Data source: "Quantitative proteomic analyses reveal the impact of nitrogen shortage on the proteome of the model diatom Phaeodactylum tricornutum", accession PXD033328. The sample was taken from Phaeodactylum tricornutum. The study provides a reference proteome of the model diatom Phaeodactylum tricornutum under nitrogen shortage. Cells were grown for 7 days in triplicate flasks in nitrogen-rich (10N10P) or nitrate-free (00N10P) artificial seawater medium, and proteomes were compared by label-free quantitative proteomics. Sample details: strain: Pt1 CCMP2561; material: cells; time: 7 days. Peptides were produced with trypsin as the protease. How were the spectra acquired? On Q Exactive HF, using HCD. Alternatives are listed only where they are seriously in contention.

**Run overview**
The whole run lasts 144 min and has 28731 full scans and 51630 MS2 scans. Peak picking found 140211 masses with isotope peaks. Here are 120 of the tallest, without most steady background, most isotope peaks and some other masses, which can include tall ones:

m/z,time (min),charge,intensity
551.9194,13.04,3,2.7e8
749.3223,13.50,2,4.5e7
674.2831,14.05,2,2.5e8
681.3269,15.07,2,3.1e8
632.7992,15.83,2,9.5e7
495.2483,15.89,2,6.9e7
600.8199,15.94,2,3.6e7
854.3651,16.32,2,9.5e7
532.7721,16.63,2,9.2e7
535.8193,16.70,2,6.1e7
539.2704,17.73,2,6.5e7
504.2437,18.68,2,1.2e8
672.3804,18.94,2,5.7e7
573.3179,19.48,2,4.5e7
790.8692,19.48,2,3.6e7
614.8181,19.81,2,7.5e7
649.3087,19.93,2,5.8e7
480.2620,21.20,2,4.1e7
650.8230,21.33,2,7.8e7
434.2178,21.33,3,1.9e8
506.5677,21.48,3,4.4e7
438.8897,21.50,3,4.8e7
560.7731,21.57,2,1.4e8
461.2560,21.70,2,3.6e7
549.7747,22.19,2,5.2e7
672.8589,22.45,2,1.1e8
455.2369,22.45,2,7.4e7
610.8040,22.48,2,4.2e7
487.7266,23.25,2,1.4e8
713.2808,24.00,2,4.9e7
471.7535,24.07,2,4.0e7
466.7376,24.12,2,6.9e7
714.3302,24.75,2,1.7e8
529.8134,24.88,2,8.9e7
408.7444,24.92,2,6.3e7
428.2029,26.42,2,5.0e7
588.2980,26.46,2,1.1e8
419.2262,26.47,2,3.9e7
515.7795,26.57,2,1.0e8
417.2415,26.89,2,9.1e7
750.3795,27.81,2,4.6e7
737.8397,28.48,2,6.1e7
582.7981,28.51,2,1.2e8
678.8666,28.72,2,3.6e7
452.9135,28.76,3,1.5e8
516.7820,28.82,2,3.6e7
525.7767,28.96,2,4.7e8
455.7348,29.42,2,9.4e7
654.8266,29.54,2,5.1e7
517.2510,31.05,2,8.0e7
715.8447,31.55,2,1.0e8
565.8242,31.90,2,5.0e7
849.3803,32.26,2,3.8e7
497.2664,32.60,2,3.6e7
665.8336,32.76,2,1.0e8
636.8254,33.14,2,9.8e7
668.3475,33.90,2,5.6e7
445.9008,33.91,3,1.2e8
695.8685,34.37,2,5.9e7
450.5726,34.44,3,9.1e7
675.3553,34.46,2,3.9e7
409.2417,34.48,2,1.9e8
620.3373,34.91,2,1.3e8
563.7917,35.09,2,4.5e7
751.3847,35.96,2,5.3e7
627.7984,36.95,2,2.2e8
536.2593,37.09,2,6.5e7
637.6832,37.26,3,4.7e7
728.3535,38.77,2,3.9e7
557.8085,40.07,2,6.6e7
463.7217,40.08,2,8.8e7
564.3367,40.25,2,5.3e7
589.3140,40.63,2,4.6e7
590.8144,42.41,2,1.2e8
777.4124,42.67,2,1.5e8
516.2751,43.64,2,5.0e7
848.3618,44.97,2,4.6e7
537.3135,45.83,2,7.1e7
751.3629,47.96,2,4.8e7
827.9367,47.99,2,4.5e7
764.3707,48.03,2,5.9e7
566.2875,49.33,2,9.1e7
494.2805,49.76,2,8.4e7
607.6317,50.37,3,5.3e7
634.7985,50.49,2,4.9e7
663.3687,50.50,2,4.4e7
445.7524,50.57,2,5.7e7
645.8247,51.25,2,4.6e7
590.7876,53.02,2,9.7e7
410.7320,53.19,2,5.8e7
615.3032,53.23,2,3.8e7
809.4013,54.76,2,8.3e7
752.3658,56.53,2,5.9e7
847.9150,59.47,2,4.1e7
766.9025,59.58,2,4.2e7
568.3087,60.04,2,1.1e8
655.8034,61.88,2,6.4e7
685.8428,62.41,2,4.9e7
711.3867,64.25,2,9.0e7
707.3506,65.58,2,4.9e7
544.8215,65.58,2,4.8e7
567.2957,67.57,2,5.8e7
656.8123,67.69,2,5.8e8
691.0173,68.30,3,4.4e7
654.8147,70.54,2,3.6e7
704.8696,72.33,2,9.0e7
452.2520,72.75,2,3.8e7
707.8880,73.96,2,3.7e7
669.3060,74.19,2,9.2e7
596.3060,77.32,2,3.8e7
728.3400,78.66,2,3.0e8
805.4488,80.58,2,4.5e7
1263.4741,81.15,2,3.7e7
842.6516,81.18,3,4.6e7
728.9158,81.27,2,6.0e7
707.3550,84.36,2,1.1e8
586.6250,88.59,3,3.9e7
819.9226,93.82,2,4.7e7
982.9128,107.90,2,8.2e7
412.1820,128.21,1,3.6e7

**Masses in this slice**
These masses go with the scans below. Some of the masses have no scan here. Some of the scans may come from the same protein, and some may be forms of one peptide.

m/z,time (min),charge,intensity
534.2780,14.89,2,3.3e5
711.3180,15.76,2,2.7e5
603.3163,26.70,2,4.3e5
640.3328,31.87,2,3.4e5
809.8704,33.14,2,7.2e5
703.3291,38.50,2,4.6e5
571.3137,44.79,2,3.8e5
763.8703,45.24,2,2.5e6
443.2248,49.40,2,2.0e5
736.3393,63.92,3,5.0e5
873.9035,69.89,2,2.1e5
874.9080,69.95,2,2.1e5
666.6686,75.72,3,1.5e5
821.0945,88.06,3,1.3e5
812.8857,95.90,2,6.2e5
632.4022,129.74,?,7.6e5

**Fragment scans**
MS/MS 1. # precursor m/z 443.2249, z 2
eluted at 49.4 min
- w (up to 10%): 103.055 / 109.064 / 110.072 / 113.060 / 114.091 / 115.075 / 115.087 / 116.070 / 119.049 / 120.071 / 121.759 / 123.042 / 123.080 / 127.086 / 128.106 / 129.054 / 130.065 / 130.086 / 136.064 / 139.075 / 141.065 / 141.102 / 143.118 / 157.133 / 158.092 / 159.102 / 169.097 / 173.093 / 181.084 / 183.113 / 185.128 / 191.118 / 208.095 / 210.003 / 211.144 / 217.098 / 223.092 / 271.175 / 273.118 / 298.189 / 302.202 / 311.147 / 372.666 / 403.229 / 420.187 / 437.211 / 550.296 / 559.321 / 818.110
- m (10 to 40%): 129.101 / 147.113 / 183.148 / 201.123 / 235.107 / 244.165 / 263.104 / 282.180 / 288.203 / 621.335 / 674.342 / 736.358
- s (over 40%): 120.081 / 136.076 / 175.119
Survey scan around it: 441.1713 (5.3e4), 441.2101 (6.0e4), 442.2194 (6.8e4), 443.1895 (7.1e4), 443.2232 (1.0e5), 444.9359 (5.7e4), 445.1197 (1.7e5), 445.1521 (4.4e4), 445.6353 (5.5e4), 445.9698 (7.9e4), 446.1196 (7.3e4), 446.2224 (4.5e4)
Top hit: SFTFDIR (confidence 98%)
From: Large ribosomal subunit protein uL11m (PTTT1_LOCUS46805, A0A8J9TLK3)
Ion assignments: imm. F 120.081; y1 175.119; y2 288.203; b2 235.107; b2-H2O 217.098; y4 550.296; y1-NH3 158.092; y3 403.229; y2-NH3 271.175

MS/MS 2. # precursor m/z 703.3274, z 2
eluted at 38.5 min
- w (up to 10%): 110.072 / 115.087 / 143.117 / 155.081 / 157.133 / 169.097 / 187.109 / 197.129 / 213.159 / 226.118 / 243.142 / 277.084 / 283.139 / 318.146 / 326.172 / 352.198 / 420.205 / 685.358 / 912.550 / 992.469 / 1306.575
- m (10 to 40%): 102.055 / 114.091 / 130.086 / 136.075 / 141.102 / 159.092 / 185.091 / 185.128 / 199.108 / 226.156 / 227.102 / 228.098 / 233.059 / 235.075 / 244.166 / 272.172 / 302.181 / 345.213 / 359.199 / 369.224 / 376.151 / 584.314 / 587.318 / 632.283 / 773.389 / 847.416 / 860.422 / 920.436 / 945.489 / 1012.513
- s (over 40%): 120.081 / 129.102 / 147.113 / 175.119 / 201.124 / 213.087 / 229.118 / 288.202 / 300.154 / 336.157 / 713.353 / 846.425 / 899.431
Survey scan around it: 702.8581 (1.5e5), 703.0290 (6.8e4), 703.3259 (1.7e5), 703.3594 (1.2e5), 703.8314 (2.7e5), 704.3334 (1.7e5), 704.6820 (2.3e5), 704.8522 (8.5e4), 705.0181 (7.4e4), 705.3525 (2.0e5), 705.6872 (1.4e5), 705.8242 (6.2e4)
Top hit: GSTM[+15.9949]LWETNPPR isolated at M+1 (confidence 90%)
From: Uncharacterized protein (PTTT1_LOCUS9146, A0A8J9T0D8)
Ion assignments: y1 175.119; y7 899.431; y6 713.353; y3 369.224; imm. E 102.055; y8 1012.513; imm. W 159.092; y5 584.314; b3-H2O 228.098; y2 272.172; y3-NH3 352.198

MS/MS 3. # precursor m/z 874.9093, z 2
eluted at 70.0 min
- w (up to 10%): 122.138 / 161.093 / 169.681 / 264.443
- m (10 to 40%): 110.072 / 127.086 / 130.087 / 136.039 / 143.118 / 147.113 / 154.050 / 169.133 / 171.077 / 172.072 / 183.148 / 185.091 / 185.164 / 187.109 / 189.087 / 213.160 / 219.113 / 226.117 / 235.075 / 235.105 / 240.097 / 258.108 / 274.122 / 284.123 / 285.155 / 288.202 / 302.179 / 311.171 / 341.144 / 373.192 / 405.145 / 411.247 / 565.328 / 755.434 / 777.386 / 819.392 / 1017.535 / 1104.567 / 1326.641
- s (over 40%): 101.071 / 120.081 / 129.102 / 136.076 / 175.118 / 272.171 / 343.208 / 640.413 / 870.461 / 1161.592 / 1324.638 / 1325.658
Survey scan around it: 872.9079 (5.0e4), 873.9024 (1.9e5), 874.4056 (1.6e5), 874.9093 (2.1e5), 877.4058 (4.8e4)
Top hit: STSM[+15.9949]YGSFDDALLAPR isolated at M+2 (confidence 99%)
From: Uncharacterized protein (PHATRDRAFT_45612, B7FY98)
Ion assignments: y11 1161.592; imm. Y 136.076; y2 272.171; y3 343.208; y1 175.118; imm. F 120.081; y6 640.413; y8 870.461; b3-H2O 258.108; int. SM[+15.9949] 235.075; y9 1017.535; b2-H2O 171.077; y7 755.434; y10 1104.567; b4-H2O 405.145; b2 189.087; int. SF 235.105; a2 161.093

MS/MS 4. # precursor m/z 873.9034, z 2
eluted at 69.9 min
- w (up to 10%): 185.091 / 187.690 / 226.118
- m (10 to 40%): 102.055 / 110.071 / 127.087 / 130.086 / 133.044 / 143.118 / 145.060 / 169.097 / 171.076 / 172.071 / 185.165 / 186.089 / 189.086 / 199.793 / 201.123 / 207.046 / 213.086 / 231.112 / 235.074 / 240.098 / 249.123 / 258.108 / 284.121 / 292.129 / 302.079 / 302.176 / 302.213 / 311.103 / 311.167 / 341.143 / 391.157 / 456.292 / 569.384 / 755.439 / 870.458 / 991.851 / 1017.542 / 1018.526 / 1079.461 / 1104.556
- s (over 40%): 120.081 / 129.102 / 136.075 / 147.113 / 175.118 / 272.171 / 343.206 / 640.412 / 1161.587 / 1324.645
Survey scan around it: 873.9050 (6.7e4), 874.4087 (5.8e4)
Top hit: STSM[+15.9949]YGSFDDALLAPR (confidence 99%)
From: Uncharacterized protein (PHATRDRAFT_45612, B7FY98)
Ion assignments: y11 1161.587; imm. Y 136.075; imm. F 120.081; y12 1324.645; y2 272.171; y1 175.118; y3 343.206; y6 640.412; y7 755.439; y4 456.292; y9 1017.542; y10 1104.556; b3-H2O 258.108; b2-H2O 171.076; int. AP 169.097; y8 870.458; int. GSF 292.129; b2 189.086; int. SM[+15.9949] 235.074; int. M[+15.9949]Y 311.103; int. GS 145.060

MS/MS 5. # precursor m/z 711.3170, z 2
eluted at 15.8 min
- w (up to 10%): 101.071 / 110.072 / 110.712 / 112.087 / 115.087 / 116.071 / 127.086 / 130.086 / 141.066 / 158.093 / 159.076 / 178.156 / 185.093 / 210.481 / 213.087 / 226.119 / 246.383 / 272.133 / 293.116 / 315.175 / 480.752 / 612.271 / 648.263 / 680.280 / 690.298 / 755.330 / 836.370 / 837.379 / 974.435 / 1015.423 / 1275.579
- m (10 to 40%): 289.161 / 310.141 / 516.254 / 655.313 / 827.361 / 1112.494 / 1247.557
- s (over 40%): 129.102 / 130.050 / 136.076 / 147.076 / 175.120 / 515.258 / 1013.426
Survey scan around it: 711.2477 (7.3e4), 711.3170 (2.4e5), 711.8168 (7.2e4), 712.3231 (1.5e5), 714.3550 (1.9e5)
Top hit: RGTPQDGDADVYQ (confidence 99%)
From: indole-3-glycerol-phosphate synthase (PTTT1_LOCUS3178, A0A8J9T501)
Ion assignments: b10 1013.426; imm. Y 136.076; y1 147.076; y1-NH3 130.050; y2 310.141; b6 655.313; b11 1112.494; b8 827.361; int. PQ 226.119; b3 315.175; imm. Q 101.071; int. GT 159.076; imm. R-NH3 112.087; y2-NH3 293.116; int. GT-H2O 141.066

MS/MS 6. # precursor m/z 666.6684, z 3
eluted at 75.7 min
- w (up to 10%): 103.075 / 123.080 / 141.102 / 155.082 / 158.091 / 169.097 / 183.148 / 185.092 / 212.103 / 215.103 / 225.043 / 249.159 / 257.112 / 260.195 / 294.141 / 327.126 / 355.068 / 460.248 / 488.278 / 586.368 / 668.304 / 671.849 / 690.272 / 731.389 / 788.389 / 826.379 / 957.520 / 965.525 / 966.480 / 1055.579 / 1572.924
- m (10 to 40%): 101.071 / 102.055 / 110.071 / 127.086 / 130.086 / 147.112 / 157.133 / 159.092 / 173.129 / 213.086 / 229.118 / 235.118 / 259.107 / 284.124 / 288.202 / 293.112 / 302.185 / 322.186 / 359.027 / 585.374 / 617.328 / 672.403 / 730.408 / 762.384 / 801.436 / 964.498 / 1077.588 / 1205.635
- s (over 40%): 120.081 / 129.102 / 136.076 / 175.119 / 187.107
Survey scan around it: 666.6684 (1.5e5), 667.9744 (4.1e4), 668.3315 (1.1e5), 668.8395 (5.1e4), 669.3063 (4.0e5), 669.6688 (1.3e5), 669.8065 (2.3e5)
Top hit: DVQTDPHQLYALEALER (confidence 99%)
From: Uncharacterized protein (PHATRDRAFT_2542, B7GA86)
Ion assignments: imm. Y 136.076; a2 187.107; y1 175.119; y6 730.408; y7 801.436; imm. Q 101.071; y8 964.498; imm. E 102.055; imm. H 110.071; y9 1077.588; y10 1205.635; y5 617.328; y4 488.278; b2 215.103; y1-NH3 158.091; y11++ 671.849

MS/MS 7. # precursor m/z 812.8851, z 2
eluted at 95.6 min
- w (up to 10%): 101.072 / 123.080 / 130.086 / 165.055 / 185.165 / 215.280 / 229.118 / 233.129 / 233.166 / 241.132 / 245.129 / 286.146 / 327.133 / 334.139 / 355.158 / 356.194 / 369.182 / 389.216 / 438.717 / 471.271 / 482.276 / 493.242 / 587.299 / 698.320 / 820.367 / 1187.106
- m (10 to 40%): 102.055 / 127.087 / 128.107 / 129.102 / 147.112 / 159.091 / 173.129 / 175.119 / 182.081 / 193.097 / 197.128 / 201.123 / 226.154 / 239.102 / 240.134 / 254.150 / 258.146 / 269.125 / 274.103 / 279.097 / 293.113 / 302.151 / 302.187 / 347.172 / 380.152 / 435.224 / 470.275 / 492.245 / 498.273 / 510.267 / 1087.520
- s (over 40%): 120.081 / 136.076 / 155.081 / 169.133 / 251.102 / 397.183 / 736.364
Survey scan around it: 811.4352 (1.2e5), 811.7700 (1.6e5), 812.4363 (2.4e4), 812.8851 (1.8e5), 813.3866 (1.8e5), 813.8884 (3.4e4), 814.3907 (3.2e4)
Top hit: DYTPGNQLPFGPVGY (confidence 99%)
From: proteasome endopeptidase complex (PHATRDRAFT_51691, B7FUL2)
Ion assignments: a2 251.102; imm. F 120.081; imm. Y 136.076; int. PGNQ 397.183; y7 736.364; int. PGNQL 510.267; y5 492.245; int. GPV 254.150; int. PGN 269.125; y4 435.224; b2 279.097; y1 182.081; y2 239.102; int. PFG 302.151; int. PFGPV 498.273; int. NQL 356.194; imm. Q 101.072

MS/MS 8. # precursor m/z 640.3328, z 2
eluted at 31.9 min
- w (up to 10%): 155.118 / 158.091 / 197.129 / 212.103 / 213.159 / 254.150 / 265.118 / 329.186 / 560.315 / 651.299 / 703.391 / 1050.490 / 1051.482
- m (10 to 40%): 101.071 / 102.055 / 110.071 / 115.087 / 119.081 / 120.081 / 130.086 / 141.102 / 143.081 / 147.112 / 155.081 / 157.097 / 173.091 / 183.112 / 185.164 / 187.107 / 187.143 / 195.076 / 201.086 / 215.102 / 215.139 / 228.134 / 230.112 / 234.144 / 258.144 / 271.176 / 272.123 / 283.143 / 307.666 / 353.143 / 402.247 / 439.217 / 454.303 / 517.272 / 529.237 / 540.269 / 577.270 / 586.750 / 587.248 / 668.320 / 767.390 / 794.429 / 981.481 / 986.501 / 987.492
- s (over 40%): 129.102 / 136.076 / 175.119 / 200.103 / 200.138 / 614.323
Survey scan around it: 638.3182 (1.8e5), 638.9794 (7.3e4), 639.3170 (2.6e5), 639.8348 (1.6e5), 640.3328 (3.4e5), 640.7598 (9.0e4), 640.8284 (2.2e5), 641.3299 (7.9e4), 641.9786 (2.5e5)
Top hit: AAGVDVVQTYEK (confidence 99%)
From: Phosphoglycerate mutase (PHATRDRAFT_bd1373, B7S460)
Ion assignments: y1-H2O 129.102; imm. Y 136.076; b3 200.103; b10-H2O 986.501; a2 115.087; y1 147.112; b2 143.081; int. AGV 228.134; y1-NH3 130.086; y4 540.269; b10-NH3 987.492; y8 981.481; y6 767.390; int. GVD 272.123; y3 439.217; y5 668.320; y2-H2O 258.144; imm. E 102.055; imm. Q 101.071; y5-NH3 651.299

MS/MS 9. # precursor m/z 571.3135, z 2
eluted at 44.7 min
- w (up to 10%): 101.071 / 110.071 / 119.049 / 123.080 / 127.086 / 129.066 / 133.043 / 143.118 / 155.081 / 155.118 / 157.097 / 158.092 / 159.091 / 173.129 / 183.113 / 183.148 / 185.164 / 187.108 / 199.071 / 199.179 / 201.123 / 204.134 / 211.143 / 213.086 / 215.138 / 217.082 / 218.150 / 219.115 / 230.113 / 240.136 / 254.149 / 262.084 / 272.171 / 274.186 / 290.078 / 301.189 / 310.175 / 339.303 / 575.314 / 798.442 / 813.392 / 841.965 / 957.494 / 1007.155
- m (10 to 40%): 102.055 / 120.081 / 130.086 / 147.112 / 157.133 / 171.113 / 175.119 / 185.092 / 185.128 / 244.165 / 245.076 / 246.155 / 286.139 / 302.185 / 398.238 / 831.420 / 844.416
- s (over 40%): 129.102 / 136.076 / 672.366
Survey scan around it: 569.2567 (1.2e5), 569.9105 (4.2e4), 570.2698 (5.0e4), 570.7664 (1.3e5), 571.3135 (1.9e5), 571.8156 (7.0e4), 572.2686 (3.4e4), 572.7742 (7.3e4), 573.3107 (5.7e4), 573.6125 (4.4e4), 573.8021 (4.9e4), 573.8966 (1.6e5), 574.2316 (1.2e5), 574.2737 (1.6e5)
Top hit: LAIGDPSLEAR (confidence 99%)
From: ER membrane protein complex subunit 3 (PHATRDRAFT_22797, B7G8K6)
Ion assignments: y6 672.366; y1 175.119; a2 157.133; b2 185.128; y8 844.416; y2 246.155; imm. E 102.055; int. IGD 286.139; y1-NH3 158.092; y9 957.494; y5 575.314

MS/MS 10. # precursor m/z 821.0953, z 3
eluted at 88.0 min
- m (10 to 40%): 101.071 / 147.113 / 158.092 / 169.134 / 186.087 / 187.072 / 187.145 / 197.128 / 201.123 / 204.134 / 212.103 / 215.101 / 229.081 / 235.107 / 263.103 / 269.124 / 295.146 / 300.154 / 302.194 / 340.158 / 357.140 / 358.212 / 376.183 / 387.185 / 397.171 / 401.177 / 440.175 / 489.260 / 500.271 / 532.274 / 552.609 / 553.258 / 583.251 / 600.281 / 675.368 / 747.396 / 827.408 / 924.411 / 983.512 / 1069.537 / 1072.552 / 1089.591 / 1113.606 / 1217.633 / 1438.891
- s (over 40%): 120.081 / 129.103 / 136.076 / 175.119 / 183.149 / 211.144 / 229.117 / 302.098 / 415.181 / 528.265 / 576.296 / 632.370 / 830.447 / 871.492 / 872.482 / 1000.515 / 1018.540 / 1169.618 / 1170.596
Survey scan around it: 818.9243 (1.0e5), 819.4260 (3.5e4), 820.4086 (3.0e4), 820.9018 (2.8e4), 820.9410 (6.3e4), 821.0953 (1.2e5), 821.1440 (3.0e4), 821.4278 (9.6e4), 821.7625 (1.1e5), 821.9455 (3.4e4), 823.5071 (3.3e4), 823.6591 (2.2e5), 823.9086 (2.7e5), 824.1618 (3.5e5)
Top hit: QNTQQPGYTLLQAGTLDSTIVGR (confidence 90%)
From: Regulator of chromosome condensation (PHATRDRAFT_50520, B7GED0)
Ion assignments: imm. Y 136.076; y10 1018.540; y6 632.370; y1 175.119; y11 1089.591; y11-NH3 1072.552; y7 747.396; b5 600.281; y12 1217.633; y1-NH3 158.092; b5-NH3 583.251; a1 101.071

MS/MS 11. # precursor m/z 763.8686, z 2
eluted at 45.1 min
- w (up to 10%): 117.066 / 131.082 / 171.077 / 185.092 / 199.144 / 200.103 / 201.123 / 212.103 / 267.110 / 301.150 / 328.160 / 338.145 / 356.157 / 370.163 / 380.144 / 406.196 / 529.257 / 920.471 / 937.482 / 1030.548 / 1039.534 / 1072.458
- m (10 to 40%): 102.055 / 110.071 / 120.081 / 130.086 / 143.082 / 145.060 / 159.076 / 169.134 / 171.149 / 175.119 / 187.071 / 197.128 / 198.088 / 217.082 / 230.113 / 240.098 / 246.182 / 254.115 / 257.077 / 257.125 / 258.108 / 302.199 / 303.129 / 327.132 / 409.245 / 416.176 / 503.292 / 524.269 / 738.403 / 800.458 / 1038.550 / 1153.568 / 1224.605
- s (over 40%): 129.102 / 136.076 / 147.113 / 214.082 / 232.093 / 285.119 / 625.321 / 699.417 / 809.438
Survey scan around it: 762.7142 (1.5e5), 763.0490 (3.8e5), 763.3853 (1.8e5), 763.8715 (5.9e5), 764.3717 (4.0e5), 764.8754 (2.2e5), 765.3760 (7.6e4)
Top hit: SGSAADTQALTDYVK (confidence 99%)
From: proteasome endopeptidase complex (PHATRDRAFT_51691, B7FUL2)
Ion assignments: b3-H2O 214.082; y1-H2O 129.102; b3 232.093; b4-H2O 285.119; imm. Y 136.076; y7 809.438; y5 625.321; y1 147.113; int. SA 159.076; int. TQ 230.113; b2 145.060; y10 1153.568; y3 409.245; y1-NH3 130.086; y9 1038.550; int. DT 217.082; y2 246.182; int. ADTQ 416.176; int. AA 143.082; y6 738.403; int. AAD 258.108; y4 524.269; y11 1224.605; int. AD 187.071; b4 303.129; int. SA-CO 131.082; int. TDY 380.144; y8-NH3 920.471; int. QA 200.103; a2 117.066; int. TQA 301.150; int. TQ-H2O 212.103; b5-H2O 356.157

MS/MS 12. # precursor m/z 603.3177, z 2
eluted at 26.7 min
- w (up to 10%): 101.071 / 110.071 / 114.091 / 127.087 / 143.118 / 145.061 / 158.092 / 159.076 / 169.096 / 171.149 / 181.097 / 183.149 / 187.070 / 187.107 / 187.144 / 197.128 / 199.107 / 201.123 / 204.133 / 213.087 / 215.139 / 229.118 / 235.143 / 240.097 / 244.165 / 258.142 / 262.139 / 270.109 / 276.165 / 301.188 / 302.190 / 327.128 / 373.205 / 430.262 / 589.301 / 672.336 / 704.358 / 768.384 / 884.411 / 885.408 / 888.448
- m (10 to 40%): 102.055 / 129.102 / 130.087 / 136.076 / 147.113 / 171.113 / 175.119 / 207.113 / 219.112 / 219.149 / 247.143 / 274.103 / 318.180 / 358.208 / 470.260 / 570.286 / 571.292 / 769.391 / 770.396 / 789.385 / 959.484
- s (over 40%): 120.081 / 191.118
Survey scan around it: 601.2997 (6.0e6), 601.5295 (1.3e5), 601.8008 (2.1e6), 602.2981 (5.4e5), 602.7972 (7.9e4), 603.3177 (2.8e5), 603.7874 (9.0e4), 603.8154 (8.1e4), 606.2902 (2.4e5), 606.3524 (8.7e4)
Top hit: FVAVAESGVGNR (confidence 99%)
From: Uncharacterized protein (PTTT1_LOCUS32591, A0A8J9X8S0)
Ion assignments: imm. F 120.081; y6-H2O 571.292; a2 219.149; y1 175.119; b2 247.143; y8 789.385; imm. E 102.055; int. ESG 274.103; y10 959.484; b3 318.180; b7 704.358; y6 589.301; y1-NH3 158.092; y9 888.448

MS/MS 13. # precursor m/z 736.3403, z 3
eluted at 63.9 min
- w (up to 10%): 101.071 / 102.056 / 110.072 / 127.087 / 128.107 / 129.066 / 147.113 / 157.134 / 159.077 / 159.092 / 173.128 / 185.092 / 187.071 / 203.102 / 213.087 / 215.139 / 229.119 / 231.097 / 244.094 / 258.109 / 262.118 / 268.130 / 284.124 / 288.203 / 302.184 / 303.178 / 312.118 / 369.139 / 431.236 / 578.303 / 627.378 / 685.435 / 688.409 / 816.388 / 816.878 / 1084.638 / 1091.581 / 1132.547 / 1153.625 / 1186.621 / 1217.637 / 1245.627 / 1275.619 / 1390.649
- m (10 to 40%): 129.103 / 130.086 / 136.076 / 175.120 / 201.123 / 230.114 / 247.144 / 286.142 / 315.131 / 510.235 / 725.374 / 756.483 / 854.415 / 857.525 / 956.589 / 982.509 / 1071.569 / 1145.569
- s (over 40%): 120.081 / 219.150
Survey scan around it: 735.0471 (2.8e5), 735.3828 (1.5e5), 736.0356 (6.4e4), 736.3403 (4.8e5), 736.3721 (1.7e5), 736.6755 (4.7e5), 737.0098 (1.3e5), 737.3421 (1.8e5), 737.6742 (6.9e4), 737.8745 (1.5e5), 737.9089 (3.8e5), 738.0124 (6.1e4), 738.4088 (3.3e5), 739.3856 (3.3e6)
Top hit: FVEEAGANDEYKEFFQQR (confidence 99%)
From: Uncharacterized protein (PTTT1_LOCUS9146, A0A8J9T0D8)
Ion assignments: imm. F 120.081; a2 219.150; y6 854.415; y1 175.120; y5 725.374; b2 247.144; y8 1145.569; y7 982.509; imm. Y 136.076; int. VE-CO 201.123; y4 578.303; int. VE 229.119; imm. Q 101.071; y2 303.178; int. EAG 258.109; y3 431.236; int. AG 129.066; imm. E 102.056

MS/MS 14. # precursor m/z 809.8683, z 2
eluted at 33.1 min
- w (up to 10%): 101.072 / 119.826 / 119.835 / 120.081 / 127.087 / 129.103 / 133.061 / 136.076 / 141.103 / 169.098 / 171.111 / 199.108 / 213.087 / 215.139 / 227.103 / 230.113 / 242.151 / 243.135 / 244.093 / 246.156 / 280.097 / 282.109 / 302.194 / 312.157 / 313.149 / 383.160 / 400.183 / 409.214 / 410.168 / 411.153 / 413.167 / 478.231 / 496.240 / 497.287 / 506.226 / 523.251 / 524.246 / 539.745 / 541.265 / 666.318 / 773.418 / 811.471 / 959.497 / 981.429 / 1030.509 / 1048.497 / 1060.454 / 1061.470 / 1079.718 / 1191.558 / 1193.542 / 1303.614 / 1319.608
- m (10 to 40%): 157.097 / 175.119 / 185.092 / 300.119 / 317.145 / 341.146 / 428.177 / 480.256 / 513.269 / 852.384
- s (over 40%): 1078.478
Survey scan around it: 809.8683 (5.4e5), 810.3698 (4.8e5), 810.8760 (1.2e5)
Top hit: SPDQLPEGEADAYAR (confidence 99%)
From: Uncharacterized protein (PTTT1_LOCUS9146, A0A8J9T0D8)
Ion assignments: y10 1078.478; b4 428.177; y4 480.256; int. PDQ 341.146; b3 300.119; y8 852.384; y1 175.119; a2 157.097; a5 513.269; b2 185.092; int. PD 213.087; int. DQ 244.093; y11 1191.558; b5 541.265; b3-H2O 282.109; y6 666.318; b4-NH3 411.153; b4-H2O 410.168; int. PE 227.103; y10++ 539.745; a4 400.183; y9 981.429; imm. Y 136.076; b5-H2O 523.251; int. QL 242.151; imm. Q 101.072; y10-H2O 1060.454; y12 1319.608; y3 409.214; int. PE-CO 199.108; y2 246.156; int. PEGE 413.167

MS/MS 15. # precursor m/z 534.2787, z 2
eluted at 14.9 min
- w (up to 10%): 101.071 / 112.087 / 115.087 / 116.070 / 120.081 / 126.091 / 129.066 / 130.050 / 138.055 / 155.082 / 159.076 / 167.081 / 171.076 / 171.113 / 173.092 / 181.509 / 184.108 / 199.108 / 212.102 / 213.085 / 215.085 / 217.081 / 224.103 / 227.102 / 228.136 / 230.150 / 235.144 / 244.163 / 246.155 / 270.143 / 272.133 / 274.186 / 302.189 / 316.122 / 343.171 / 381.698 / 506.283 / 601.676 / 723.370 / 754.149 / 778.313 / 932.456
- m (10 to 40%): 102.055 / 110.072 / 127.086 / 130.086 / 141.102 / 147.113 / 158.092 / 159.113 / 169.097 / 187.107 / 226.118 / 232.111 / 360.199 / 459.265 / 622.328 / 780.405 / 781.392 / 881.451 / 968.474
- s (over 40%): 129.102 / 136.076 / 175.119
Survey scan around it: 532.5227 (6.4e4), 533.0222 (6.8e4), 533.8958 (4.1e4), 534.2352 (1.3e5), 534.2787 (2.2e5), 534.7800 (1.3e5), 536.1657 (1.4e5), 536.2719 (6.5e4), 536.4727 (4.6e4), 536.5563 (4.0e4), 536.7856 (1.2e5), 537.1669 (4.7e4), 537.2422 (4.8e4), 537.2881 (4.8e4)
Top hit: VSTGTYVANR (confidence 99%)
From: proteasome endopeptidase complex (PHATRDRAFT_51691, B7FUL2)
Ion assignments: y1 175.119; imm. Y 136.076; y4 459.265; y7 780.405; a2 159.113; y3 360.199; y9 968.474; y5 622.328; y8 881.451; y1-NH3 158.092; b2-H2O 169.097; b2 187.107; int. TG 159.076; y6 723.370; int. VA 171.113; imm. R-NH3 112.087; y3-NH3 343.171; b3-H2O 270.143; y7-H2O++ 381.698; y2-NH3 272.133

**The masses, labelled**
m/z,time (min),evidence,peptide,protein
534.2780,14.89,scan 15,VSTGTYVANR,proteasome endopeptidase complex (B7FUL2)
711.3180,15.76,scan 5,RGTPQDGDADVYQ,indole-3-glycerol-phosphate synthase (A0A8J9T501)
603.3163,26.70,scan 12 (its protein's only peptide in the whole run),FVAVAESGVGNR,Uncharacterized protein (A0A8J9X8S0) (rests on one peptide)
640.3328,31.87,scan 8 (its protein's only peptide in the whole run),AAGVDVVQTYEK,Phosphoglycerate mutase (B7S460) (rests on one peptide)
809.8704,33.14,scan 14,SPDQLPEGEADAYAR,Uncharacterized protein (A0A8J9T0D8)
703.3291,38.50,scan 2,GSTM[+15.9949]LWETNPPR isolated at M+1,Uncharacterized protein (A0A8J9T0D8)
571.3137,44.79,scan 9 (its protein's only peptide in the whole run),LAIGDPSLEAR,ER membrane protein complex subunit 3 (B7G8K6) (rests on one peptide)
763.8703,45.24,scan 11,SGSAADTQALTDYVK,proteasome endopeptidase complex (B7FUL2)
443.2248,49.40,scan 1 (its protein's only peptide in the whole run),SFTFDIR,Large ribosomal subunit protein uL11m (A0A8J9TLK3) (rests on one peptide)
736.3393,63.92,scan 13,FVEEAGANDEYKEFFQQR,Uncharacterized protein (A0A8J9T0D8)
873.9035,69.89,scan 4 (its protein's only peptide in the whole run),STSM[+15.9949]YGSFDDALLAPR,Uncharacterized protein (B7FY98) (rests on one peptide)
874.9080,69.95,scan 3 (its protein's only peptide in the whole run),STSM[+15.9949]YGSFDDALLAPR isolated at M+2,Uncharacterized protein (B7FY98) (rests on one peptide)
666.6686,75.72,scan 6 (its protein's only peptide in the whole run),DVQTDPHQLYALEALER,Uncharacterized protein (B7GA86) (rests on one peptide)
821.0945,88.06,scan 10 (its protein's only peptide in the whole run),QNTQQPGYTLLQAGTLDSTIVGR,Regulator of chromosome condensation (B7GED0) (rests on one peptide)
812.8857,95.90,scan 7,DYTPGNQLPFGPVGY,proteasome endopeptidase complex (B7FUL2)
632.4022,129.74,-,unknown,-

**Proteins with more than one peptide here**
- Scans 2, 13 and 14: 3 peptides of Uncharacterized protein (PTTT1_LOCUS9146, A0A8J9T0D8). These scans cover residues 29-61 and 108-119 of its 614 residues.
- Scans 7, 11 and 15: 3 peptides of proteasome endopeptidase complex (PHATRDRAFT_51691, B7FUL2). These scans cover residues 44-53, 70-84 and 211-225 of its 225 residues.